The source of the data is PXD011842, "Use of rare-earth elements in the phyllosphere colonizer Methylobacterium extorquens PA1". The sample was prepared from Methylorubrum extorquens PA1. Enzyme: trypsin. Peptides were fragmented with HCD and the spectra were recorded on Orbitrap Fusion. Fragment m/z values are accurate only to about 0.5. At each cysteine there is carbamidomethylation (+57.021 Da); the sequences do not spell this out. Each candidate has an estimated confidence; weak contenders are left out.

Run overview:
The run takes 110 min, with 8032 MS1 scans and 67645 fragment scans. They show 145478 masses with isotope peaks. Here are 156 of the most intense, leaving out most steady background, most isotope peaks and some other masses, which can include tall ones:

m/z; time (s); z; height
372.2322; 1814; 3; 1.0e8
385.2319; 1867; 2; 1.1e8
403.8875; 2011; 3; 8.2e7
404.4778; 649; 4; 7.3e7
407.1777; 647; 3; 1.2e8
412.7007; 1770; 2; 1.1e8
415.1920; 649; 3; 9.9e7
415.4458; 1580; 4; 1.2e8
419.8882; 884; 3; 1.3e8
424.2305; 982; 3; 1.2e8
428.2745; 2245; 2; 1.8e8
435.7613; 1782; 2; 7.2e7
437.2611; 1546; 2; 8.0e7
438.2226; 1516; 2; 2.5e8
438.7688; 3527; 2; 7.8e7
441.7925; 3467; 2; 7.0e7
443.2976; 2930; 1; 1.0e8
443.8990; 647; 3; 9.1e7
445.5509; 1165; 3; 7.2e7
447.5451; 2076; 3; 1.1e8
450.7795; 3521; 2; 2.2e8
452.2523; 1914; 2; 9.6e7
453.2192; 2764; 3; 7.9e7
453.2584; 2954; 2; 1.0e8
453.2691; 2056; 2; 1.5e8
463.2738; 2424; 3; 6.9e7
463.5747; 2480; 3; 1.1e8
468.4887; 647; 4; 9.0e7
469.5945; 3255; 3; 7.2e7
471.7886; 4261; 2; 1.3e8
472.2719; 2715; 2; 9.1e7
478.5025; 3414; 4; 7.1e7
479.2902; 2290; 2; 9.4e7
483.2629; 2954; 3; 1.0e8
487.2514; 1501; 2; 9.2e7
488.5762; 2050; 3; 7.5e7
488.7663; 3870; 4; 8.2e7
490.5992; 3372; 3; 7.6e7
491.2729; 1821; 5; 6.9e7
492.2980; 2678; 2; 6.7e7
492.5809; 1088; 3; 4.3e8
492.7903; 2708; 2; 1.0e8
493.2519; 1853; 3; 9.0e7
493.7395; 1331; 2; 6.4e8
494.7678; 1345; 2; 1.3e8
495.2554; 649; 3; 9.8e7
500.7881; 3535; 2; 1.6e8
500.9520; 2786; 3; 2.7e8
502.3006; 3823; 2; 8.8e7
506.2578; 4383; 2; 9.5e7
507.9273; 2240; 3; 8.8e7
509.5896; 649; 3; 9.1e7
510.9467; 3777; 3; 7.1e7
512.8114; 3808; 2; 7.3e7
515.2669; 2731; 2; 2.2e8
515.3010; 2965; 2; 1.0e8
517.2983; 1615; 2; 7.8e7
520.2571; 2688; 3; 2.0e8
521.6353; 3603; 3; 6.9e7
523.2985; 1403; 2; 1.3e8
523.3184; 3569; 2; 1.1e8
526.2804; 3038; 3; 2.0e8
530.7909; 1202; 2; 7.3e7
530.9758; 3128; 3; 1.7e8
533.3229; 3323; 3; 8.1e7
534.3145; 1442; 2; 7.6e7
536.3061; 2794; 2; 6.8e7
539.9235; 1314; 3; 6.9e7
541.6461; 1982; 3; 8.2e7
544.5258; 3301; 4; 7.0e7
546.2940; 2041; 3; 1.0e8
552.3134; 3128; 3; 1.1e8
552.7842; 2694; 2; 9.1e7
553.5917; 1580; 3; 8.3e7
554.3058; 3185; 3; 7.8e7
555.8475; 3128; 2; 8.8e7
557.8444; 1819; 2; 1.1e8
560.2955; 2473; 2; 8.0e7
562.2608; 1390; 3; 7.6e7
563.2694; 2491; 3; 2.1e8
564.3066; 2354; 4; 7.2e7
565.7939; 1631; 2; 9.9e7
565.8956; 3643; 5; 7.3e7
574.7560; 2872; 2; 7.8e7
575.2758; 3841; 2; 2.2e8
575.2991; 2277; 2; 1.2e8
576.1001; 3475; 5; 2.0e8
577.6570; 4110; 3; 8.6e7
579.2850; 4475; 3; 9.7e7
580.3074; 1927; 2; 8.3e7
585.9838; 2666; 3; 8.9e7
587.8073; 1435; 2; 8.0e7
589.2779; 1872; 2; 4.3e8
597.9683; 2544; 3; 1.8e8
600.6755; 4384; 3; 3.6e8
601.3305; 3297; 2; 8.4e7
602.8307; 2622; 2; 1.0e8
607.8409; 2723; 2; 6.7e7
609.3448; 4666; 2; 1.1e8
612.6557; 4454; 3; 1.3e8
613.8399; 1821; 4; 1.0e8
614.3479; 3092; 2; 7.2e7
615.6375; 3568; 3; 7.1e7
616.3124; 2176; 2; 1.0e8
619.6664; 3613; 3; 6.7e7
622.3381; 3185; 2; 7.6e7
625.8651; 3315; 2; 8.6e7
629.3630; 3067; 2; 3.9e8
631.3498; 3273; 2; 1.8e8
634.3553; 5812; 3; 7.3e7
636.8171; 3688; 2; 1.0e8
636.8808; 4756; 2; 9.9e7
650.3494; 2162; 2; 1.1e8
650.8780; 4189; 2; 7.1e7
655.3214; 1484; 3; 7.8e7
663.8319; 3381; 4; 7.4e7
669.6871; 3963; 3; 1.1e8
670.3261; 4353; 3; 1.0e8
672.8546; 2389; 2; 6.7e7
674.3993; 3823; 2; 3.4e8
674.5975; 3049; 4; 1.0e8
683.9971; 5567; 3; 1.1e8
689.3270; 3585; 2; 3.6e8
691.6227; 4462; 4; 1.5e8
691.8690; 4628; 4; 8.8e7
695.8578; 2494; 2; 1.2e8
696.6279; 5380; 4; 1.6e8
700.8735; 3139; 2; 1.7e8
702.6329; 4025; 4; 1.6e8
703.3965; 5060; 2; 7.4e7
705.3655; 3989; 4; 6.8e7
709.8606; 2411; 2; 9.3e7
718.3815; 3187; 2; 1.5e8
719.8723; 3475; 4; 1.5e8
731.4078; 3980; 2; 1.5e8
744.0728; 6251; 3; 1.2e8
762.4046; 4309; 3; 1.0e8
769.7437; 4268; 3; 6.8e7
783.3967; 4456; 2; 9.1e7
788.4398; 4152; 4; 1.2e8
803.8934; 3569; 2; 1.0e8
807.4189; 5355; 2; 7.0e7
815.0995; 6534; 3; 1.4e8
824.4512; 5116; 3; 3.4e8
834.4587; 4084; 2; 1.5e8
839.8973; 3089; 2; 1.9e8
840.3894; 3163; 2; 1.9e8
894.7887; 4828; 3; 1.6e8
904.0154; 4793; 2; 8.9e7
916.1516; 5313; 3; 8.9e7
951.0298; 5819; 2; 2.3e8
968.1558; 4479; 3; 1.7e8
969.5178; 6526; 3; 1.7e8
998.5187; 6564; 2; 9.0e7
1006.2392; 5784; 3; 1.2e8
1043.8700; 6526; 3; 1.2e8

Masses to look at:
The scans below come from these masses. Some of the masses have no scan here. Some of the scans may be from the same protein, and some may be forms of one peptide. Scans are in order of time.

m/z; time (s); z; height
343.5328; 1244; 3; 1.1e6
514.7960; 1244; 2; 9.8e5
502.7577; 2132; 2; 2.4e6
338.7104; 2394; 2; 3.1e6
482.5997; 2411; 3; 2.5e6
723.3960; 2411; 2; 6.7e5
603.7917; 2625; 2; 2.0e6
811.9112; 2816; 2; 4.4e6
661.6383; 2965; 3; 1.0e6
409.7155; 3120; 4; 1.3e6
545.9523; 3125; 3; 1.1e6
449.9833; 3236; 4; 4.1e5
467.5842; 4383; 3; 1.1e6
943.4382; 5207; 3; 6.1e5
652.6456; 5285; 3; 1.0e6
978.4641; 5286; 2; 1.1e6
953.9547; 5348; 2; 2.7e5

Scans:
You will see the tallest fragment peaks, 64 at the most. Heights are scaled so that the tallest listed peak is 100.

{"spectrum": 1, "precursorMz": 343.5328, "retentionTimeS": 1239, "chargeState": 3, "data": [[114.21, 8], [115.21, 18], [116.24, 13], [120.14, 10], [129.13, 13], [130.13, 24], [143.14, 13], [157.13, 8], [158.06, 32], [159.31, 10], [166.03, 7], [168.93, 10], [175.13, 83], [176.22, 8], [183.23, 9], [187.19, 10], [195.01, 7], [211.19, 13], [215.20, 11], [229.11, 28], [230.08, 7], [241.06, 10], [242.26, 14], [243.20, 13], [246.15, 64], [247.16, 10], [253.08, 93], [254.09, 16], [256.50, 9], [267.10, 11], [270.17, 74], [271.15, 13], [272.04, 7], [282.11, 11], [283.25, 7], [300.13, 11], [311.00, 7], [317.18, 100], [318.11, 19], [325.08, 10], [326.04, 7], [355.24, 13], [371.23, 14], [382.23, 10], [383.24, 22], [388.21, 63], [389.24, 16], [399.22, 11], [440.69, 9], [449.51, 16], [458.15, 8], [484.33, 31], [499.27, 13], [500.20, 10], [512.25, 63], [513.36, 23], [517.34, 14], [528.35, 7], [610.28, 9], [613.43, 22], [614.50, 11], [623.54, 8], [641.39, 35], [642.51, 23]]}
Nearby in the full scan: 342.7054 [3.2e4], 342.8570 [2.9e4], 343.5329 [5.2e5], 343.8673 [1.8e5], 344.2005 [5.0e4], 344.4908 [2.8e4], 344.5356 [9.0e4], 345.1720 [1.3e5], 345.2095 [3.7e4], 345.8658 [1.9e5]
Interpretation: LRIEEAAAR
Posterior probability: 99%
Explained peaks: 157.13 y(1)-H2O | 158.06 y(1)-NH3 | 175.13 y(1) | 229.11 y(2)-NH3 | 246.15 y(2) | 270.17 b(2) | 317.18 y(3) | 355.24 a(3) | 383.24 b(3) | 388.21 y(4) | 389.24 y(4) isotope | 458.15 y(8)++ | 512.25 b(4) | 513.36 b(4) isotope | 517.34 y(5) | 641.39 b(5)

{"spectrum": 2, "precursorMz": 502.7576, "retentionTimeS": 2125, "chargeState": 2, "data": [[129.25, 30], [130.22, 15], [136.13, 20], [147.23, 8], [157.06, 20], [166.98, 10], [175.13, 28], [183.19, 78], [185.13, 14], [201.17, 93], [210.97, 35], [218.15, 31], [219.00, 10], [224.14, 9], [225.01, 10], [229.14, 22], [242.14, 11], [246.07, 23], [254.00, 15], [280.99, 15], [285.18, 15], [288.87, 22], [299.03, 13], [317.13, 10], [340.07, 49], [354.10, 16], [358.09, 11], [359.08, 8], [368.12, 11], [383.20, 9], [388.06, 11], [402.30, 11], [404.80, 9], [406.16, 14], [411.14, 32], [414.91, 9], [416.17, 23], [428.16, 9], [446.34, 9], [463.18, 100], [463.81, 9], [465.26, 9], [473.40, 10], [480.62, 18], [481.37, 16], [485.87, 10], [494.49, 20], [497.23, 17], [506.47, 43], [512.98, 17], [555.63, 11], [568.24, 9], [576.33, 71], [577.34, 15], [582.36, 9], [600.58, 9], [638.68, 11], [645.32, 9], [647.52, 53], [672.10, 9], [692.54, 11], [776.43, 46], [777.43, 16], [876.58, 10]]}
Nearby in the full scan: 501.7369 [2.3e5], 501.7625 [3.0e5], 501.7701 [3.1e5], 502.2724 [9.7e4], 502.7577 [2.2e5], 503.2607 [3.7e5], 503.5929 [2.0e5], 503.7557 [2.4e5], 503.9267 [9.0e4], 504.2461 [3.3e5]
Interpretation: EVEALGGMAK
Posterior probability: 99%
Explained peaks: 147.23 y(1) | 201.17 a(2) | 218.15 y(2) | 229.14 b(2) | 288.87 y(6)++ | 340.07 b(3)-H2O | 358.09 b(3) | 406.16 y(4) | 411.14 b(4)-H2O | 463.18 y(5) | 576.33 y(6) | 577.34 y(6) isotope | 647.52 y(7) | 776.43 y(8) | 777.43 y(8) isotope

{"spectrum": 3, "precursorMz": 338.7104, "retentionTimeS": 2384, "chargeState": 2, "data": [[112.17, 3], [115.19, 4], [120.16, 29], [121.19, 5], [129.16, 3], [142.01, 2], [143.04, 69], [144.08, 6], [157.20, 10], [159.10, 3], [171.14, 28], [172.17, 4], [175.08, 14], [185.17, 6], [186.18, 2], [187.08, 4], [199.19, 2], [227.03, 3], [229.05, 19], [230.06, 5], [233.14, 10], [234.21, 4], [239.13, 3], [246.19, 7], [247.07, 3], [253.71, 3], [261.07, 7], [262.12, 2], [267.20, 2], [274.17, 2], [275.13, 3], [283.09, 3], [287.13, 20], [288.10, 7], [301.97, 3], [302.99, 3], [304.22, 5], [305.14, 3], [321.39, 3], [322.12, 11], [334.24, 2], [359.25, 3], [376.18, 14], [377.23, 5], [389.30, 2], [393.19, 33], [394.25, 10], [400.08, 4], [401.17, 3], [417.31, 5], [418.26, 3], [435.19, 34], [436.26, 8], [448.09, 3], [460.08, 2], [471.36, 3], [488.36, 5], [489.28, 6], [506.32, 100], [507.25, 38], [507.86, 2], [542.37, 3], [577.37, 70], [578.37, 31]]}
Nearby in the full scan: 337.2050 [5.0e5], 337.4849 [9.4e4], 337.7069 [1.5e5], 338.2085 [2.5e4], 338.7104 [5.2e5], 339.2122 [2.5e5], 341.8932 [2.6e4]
Interpretation: no reliable match

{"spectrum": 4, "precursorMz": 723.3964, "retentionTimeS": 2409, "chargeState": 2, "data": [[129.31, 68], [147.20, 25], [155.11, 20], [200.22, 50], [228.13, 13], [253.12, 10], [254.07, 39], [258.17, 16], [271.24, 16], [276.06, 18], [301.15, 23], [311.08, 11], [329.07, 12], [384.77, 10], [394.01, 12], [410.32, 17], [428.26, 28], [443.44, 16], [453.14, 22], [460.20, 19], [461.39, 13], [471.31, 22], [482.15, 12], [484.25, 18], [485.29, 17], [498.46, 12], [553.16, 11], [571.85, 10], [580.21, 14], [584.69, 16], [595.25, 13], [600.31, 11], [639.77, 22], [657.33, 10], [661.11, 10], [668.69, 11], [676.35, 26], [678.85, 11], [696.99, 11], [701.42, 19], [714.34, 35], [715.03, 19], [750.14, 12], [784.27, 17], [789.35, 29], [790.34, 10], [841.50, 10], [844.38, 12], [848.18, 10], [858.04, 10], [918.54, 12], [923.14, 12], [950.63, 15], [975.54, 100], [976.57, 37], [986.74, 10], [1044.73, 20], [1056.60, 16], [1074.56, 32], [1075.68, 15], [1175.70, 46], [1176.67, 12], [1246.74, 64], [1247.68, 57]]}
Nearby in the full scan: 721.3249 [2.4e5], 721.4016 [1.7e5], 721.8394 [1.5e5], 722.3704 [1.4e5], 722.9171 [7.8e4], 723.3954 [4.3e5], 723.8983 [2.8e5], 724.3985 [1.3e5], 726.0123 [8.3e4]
Interpretation: AKATVGEISEALEK
Posterior probability: 99%
Explained peaks: 129.31 y(1)-H2O | 147.20 y(1) | 200.22 b(2) | 253.12 b(3)-H2O | 254.07 b(3)-NH3 | 258.17 y(2)-H2O | 271.24 b(3) | 276.06 y(2) | 443.44 a(5) or y(4)-NH3 | 460.20 y(4) | 471.31 b(5) | 657.33 b(7) | 676.35 y(6) | 714.34 precursor-H2O++ | 789.35 y(7) | 790.34 y(7) isotope | 918.54 y(8) | 975.54 y(9) | 976.57 y(9) isotope | 1056.60 y(10)-H2O | 1074.56 y(10) | 1075.68 y(10) isotope | 1175.70 y(11) | 1176.67 y(11) isotope | 1246.74 y(12) | 1247.68 y(12) isotope

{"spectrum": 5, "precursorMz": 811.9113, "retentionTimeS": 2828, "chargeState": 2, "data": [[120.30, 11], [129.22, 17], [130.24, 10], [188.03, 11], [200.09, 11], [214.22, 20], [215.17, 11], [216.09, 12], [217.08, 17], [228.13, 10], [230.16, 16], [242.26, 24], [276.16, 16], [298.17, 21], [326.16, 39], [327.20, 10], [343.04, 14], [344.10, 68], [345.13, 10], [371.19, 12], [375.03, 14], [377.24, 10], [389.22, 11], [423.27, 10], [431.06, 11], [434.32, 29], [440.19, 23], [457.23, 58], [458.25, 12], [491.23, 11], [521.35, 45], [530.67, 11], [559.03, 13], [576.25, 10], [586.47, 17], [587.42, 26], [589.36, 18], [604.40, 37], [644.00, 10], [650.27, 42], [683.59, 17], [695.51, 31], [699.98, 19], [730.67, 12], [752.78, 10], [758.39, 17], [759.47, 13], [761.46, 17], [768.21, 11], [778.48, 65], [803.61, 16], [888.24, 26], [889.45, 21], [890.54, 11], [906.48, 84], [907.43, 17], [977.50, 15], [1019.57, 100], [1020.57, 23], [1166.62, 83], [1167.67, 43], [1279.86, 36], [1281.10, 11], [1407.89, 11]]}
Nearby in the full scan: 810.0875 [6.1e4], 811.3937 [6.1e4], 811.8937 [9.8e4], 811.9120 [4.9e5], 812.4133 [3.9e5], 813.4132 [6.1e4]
Interpretation: NTQLFLQQESGTTR
Posterior probability: 99%
Explained peaks: 216.09 b(2) | 276.16 y(2) | 326.16 b(3)-H2O | 344.10 b(3) | 377.24 y(3) | 434.32 y(4) | 440.19 b(4)-NH3 | 457.23 b(4) | 458.25 b(4) isotope | 521.35 y(5) | 587.42 b(5)-NH3 | 604.40 b(5) | 650.27 y(6) | 695.51 y(12)-H2O++ | 778.48 y(7) | 906.48 y(8) | 907.43 y(8) isotope | 1019.57 y(9) | 1020.57 y(9) isotope | 1166.62 y(10) | 1167.67 y(10) isotope | 1279.86 y(11) | 1407.89 y(12)

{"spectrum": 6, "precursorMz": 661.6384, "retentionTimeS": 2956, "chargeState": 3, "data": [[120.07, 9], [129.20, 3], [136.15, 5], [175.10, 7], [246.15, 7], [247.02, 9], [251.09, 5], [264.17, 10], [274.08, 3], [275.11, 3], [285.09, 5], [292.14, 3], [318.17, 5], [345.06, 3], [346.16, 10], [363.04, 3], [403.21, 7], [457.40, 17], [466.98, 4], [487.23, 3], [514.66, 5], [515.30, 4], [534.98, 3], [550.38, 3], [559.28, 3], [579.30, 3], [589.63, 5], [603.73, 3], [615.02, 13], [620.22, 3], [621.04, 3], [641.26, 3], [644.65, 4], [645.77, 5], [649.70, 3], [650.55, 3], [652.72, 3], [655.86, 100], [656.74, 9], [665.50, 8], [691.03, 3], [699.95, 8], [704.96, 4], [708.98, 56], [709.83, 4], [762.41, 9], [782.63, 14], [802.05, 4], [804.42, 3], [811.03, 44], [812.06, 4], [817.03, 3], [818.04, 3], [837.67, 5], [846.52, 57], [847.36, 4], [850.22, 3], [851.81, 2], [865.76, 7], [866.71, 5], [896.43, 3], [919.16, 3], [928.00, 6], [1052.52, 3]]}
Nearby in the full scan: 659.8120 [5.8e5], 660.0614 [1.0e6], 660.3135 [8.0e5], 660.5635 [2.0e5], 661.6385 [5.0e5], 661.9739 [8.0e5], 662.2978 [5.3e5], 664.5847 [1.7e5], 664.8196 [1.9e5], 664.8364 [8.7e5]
Interpretation: QYAGFSTAEDSNAFYRR
Posterior probability: 99%
Explained peaks: 120.07 Imm-F | 136.15 Imm-Y | 175.10 y(1) | 264.17 a(2) | 274.08 b(2)-H2O | 292.14 b(2) | 346.16 b(3)-NH3 | 363.04 b(3) | 457.40 y(7)++ | 615.02 y(10)++ | 641.26 y(4) | 655.86 precursor-H2O+++ | 665.50 y(11)++ | 708.98 y(12)++ | 782.63 y(13)++ | 811.03 y(14)++ | 846.52 y(15)++ | 928.00 y(16)++

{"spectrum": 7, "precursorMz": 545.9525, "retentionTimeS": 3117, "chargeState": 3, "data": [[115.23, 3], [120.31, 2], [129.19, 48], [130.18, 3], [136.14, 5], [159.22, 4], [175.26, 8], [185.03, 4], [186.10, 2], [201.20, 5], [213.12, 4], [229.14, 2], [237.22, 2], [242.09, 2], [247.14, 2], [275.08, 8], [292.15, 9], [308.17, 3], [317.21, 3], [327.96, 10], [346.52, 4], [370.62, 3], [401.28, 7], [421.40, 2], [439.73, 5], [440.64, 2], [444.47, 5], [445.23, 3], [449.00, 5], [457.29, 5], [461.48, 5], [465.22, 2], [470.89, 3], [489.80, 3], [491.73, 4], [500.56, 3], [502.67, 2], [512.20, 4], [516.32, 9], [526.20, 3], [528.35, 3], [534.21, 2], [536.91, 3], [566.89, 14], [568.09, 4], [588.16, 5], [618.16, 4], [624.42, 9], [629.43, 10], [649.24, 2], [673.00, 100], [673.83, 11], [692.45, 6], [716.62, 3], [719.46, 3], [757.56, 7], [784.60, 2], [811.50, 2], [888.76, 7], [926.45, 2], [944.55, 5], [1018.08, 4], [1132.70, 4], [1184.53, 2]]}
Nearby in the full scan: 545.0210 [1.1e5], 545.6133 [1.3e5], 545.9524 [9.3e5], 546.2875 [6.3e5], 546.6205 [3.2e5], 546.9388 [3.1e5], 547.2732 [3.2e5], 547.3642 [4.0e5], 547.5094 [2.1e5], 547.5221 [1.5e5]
Interpretation: YKPDDEMKIDLLR
Posterior probability: 99%
Explained peaks: 175.26 y(1) | 201.20 y(3)++ | 292.15 b(2) | 401.28 y(3) | 516.32 y(4) | 566.89 y(9)++ | 624.42 y(10)++ | 629.43 y(5) | 673.00 y(11)++ | 757.56 y(6) | 1132.70 y(9)

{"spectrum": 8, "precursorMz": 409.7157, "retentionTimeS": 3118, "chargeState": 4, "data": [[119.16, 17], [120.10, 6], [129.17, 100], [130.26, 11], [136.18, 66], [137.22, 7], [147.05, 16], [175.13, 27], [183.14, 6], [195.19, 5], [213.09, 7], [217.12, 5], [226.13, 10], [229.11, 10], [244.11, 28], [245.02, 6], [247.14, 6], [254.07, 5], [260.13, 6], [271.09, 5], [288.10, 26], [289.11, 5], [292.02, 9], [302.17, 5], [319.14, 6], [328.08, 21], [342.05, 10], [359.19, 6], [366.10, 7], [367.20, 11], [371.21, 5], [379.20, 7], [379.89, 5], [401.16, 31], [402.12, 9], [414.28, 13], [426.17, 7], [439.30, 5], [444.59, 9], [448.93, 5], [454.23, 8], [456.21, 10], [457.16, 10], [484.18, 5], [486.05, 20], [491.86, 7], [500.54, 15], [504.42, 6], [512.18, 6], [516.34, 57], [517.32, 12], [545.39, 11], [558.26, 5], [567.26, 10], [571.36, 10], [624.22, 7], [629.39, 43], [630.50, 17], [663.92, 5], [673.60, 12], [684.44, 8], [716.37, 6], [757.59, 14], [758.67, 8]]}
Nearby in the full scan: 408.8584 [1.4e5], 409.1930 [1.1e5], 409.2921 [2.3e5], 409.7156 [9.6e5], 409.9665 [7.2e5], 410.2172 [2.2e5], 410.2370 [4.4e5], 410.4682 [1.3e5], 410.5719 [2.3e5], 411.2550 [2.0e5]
The same neutral mass as scan 7, in a different charge state and at about the same time. Recurring here: scan 7's b(2), y(1), y(3), y(4), y(5), y(6) and y(9)++.
Interpretation: YKPDDEMKIDLLR
Posterior probability: 99%
Explained peaks: 136.18 Imm-Y | 175.13 y(1) | 288.10 y(2) | 292.02 b(2) | 371.21 b(3)-H2O | 401.16 y(3) | 402.12 y(3) isotope | 516.34 y(4) | 517.32 y(4) isotope | 567.26 y(9)++ | 629.39 y(5) | 630.50 y(5) isotope | 757.59 y(6) | 758.67 y(6) isotope

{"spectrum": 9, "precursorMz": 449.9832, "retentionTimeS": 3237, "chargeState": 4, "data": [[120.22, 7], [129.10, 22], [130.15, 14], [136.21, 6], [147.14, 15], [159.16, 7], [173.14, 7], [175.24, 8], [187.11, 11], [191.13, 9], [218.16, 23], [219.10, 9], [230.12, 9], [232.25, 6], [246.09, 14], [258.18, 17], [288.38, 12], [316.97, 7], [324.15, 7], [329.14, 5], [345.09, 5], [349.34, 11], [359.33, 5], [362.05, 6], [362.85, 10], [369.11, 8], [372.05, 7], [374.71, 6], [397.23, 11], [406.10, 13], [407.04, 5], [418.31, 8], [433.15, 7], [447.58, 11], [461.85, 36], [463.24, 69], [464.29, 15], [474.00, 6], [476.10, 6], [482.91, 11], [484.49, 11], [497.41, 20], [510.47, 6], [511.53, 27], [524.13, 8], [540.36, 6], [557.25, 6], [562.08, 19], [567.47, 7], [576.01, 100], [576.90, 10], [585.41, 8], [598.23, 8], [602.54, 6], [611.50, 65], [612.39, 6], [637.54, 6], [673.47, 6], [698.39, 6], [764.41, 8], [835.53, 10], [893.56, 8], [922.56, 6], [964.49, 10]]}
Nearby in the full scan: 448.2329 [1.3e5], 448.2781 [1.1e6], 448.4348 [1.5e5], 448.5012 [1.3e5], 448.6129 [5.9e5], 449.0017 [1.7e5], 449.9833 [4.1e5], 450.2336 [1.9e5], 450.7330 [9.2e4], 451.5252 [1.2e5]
Relative to scan 2, the neutral mass is about 792.40 Da heavier. Shared peaks include scan 2's y(1), y(2), y(4) and y(5).
Interpretation: AWEHIREVEALGGMAK
Posterior probability: 99%
Explained peaks: 129.10 y(1)-H2O | 147.14 y(1) | 159.16 Imm-W | 175.24 y(3)++ | 218.16 y(2) | 230.12 a(2) | 232.25 y(5)++ | 258.18 b(2) | 324.15 y(7)++ | 349.34 y(3) | 369.11 b(3)-H2O | 397.23 b(6)++ | 406.10 y(4) | 461.85 b(7)++ | 463.24 y(5) | 464.29 y(5) isotope | 511.53 b(8)++ | 524.13 b(4) | 576.01 b(9)++ | 611.50 b(10)++ | 637.54 y(12)++ | 922.56 b(7)

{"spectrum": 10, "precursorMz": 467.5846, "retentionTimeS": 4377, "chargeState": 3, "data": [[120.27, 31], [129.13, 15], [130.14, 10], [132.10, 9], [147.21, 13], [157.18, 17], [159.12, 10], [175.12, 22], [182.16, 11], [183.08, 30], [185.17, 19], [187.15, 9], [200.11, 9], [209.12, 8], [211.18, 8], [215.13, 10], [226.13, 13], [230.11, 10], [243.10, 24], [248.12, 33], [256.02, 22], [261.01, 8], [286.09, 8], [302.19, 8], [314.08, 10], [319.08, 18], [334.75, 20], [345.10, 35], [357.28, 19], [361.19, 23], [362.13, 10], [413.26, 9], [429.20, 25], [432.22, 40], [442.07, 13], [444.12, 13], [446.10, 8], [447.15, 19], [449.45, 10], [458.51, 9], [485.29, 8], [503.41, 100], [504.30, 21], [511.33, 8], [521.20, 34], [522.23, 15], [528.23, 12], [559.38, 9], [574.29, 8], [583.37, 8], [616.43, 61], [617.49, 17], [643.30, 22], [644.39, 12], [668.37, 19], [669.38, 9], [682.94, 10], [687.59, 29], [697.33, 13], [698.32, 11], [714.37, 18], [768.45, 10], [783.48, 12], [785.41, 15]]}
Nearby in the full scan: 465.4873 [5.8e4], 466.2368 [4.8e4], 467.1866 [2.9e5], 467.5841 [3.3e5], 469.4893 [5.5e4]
Interpretation: NQADVDAALAALTK
Posterior probability: 99%
Explained peaks: 129.13 y(1)-H2O | 147.21 y(1) | 215.13 a(2) or b(4)++ | 226.13 b(2)-NH3 | 243.10 b(2) | 248.12 y(2) | 286.09 a(3) | 314.08 b(3) | 361.19 y(3) | 429.20 b(4) | 432.22 y(4) | 485.29 b(10)++ or y(5)-H2O | 503.41 y(5) | 504.30 y(5) isotope | 511.33 b(5)-NH3 | 521.20 b(11)++ | 528.23 b(5) | 616.43 y(6) | 617.49 y(6) isotope | 643.30 b(6) | 687.59 y(7) | 714.37 b(7) | 785.41 b(8)

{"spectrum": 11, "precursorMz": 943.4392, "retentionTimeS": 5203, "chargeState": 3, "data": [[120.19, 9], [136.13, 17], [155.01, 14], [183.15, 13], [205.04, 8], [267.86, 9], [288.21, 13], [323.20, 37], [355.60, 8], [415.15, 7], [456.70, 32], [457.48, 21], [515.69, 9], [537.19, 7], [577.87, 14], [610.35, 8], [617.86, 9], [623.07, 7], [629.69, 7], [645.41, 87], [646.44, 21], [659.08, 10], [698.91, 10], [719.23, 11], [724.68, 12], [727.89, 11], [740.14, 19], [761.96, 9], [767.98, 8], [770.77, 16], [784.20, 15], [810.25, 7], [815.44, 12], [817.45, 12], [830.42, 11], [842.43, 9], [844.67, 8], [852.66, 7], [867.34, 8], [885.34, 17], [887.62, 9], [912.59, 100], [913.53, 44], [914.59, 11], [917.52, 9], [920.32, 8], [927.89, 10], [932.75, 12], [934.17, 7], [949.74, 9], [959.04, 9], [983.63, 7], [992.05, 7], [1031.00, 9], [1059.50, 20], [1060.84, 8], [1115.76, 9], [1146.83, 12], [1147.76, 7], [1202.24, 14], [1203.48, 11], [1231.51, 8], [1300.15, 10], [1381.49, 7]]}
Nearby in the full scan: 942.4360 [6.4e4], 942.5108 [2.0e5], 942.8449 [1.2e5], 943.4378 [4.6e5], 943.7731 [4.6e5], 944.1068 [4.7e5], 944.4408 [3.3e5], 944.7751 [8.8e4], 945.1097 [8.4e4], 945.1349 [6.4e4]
Interpretation: GFYGPEDREGCEGIDSFPGLPPYLR
Posterior probability: 99%
Explained peaks: 120.19 Imm-F | 136.13 Imm-Y | 205.04 b(2) | 288.21 y(2) | 323.20 y(5)++ | 456.70 y(8)++ | 645.41 y(5) | 646.44 y(5) isotope | 727.89 b(13)++ | 784.20 b(14)++ | 815.44 y(7) | 885.34 b(16)++ | 912.59 y(8) | 913.53 y(8) isotope | 959.04 b(17)++ | 1059.50 y(9) | 1231.51 y(22)++

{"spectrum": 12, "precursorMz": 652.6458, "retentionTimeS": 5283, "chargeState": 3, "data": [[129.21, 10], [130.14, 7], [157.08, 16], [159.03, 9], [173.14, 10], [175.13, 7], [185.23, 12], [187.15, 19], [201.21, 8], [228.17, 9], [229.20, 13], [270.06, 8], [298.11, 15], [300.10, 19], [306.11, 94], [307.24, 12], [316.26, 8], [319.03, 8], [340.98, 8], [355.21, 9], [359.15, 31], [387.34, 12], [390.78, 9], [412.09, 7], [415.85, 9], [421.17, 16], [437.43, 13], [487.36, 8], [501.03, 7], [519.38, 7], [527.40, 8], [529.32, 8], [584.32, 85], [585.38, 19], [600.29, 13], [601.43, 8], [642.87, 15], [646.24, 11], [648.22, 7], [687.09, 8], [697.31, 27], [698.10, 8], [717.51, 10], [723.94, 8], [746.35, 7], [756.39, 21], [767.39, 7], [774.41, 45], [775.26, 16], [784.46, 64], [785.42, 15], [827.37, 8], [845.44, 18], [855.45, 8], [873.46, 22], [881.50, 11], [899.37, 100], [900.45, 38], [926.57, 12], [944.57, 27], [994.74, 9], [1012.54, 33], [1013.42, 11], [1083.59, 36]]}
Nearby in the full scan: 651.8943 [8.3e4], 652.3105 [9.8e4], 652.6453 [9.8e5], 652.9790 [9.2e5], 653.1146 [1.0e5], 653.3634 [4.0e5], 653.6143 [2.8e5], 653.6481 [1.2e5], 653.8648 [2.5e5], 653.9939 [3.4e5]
Interpretation: VSGDVGMAGVAIDSIYDMR
Posterior probability: 99%
Explained peaks: 157.08 y(1)-H2O | 159.03 a(2) | 175.13 y(1) | 187.15 b(2) | 306.11 y(2) | 359.15 b(4) | 421.17 y(3) | 437.43 b(10)++ | 529.32 b(12)++ | 584.32 y(4) | 585.38 y(4) isotope | 646.24 b(7) | 687.09 b(15)++ | 697.31 y(5) | 717.51 b(8) | 756.39 b(9)-H2O | 767.39 y(6)-NH3 | 774.41 b(9) | 775.26 b(9) isotope | 784.46 y(6) | 785.42 y(6) isotope | 855.45 b(10)-H2O | 873.46 b(10) | 881.50 y(7)-H2O | 899.37 y(7) | 900.45 y(7) isotope | 944.57 b(11) | 1012.54 y(8) | 1013.42 y(8) isotope | 1083.59 y(9)

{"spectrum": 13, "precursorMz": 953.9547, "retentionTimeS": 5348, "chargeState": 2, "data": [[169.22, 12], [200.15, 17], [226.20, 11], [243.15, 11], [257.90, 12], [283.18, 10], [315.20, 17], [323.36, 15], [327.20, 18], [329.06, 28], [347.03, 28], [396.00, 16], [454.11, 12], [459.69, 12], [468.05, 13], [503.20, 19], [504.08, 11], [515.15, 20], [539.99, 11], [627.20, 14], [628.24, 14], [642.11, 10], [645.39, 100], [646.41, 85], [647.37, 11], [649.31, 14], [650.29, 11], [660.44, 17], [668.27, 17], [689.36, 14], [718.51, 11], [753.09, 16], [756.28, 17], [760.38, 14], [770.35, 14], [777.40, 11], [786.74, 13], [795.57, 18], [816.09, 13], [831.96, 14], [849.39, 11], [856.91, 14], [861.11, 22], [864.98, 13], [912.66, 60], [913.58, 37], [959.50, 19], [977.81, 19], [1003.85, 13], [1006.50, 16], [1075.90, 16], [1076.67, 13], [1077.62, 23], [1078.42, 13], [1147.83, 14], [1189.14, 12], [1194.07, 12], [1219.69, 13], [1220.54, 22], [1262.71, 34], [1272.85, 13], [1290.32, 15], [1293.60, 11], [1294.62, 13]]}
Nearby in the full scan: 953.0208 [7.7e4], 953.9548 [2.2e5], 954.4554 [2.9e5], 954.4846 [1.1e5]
Interpretation: EGCEGIDSFPGLPPYLR
Posterior probability: 90%
Explained peaks: 169.22 b(2)-H2O | 329.06 b(3)-H2O | 347.03 b(3) | 515.15 b(5)-H2O | 628.24 b(6)-H2O | 645.39 y(5) | 861.11 y(15)++ | 912.66 y(8) | 913.58 y(8) isotope | 1262.71 b(12)

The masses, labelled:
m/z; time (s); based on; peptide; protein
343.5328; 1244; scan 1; LRIEEAAAR; Methylmalonyl-CoA mutase (Q84FZ1)
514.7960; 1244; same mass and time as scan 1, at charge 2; LRIEEAAAR; Methylmalonyl-CoA mutase (Q84FZ1)
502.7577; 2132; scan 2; EVEALGGMAK; Methylmalonyl-CoA mutase (Q84FZ1)
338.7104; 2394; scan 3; not assigned; -
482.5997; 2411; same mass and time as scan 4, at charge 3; AKATVGEISEALEK; Methylmalonyl-CoA mutase (Q84FZ1)
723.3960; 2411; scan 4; AKATVGEISEALEK; Methylmalonyl-CoA mutase (Q84FZ1)
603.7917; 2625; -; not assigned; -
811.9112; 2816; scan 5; NTQLFLQQESGTTR; Methylmalonyl-CoA mutase (Q84FZ1)
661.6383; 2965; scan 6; QYAGFSTAEDSNAFYRR; Methylmalonyl-CoA mutase (Q84FZ1)
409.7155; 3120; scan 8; YKPDDEMKIDLLR; Methylmalonyl-CoA mutase (Q84FZ1)
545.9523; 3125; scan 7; YKPDDEMKIDLLR; Methylmalonyl-CoA mutase (Q84FZ1)
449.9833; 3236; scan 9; AWEHIREVEALGGMAK; Methylmalonyl-CoA mutase (Q84FZ1)
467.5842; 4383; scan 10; NQADVDAALAALTK; Methylmalonyl-CoA mutase (Q84FZ1)
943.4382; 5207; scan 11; GFYGPEDREGCEGIDSFPGLPPYLR; Methylmalonyl-CoA mutase (Q84FZ1)
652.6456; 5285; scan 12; VSGDVGMAGVAIDSIYDMR; Methylmalonyl-CoA mutase (Q84FZ1)
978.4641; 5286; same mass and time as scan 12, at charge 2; VSGDVGMAGVAIDSIYDMR; Methylmalonyl-CoA mutase (Q84FZ1)
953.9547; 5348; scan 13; EGCEGIDSFPGLPPYLR; Methylmalonyl-CoA mutase (Q84FZ1)

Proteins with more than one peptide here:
- Scans 1, 2, 4, 5, 6, 7, 8, 9, 10, 11, 12 and 13: 11 peptides of Methylmalonyl-CoA mutase (Q84FZ1, Methylorubrum extorquens). These scans cover residues 39-63, 79-95, 123-141, 376-389, 411-426, 435-443, 461-473, 495-508 and 526-539 of its 721 residues.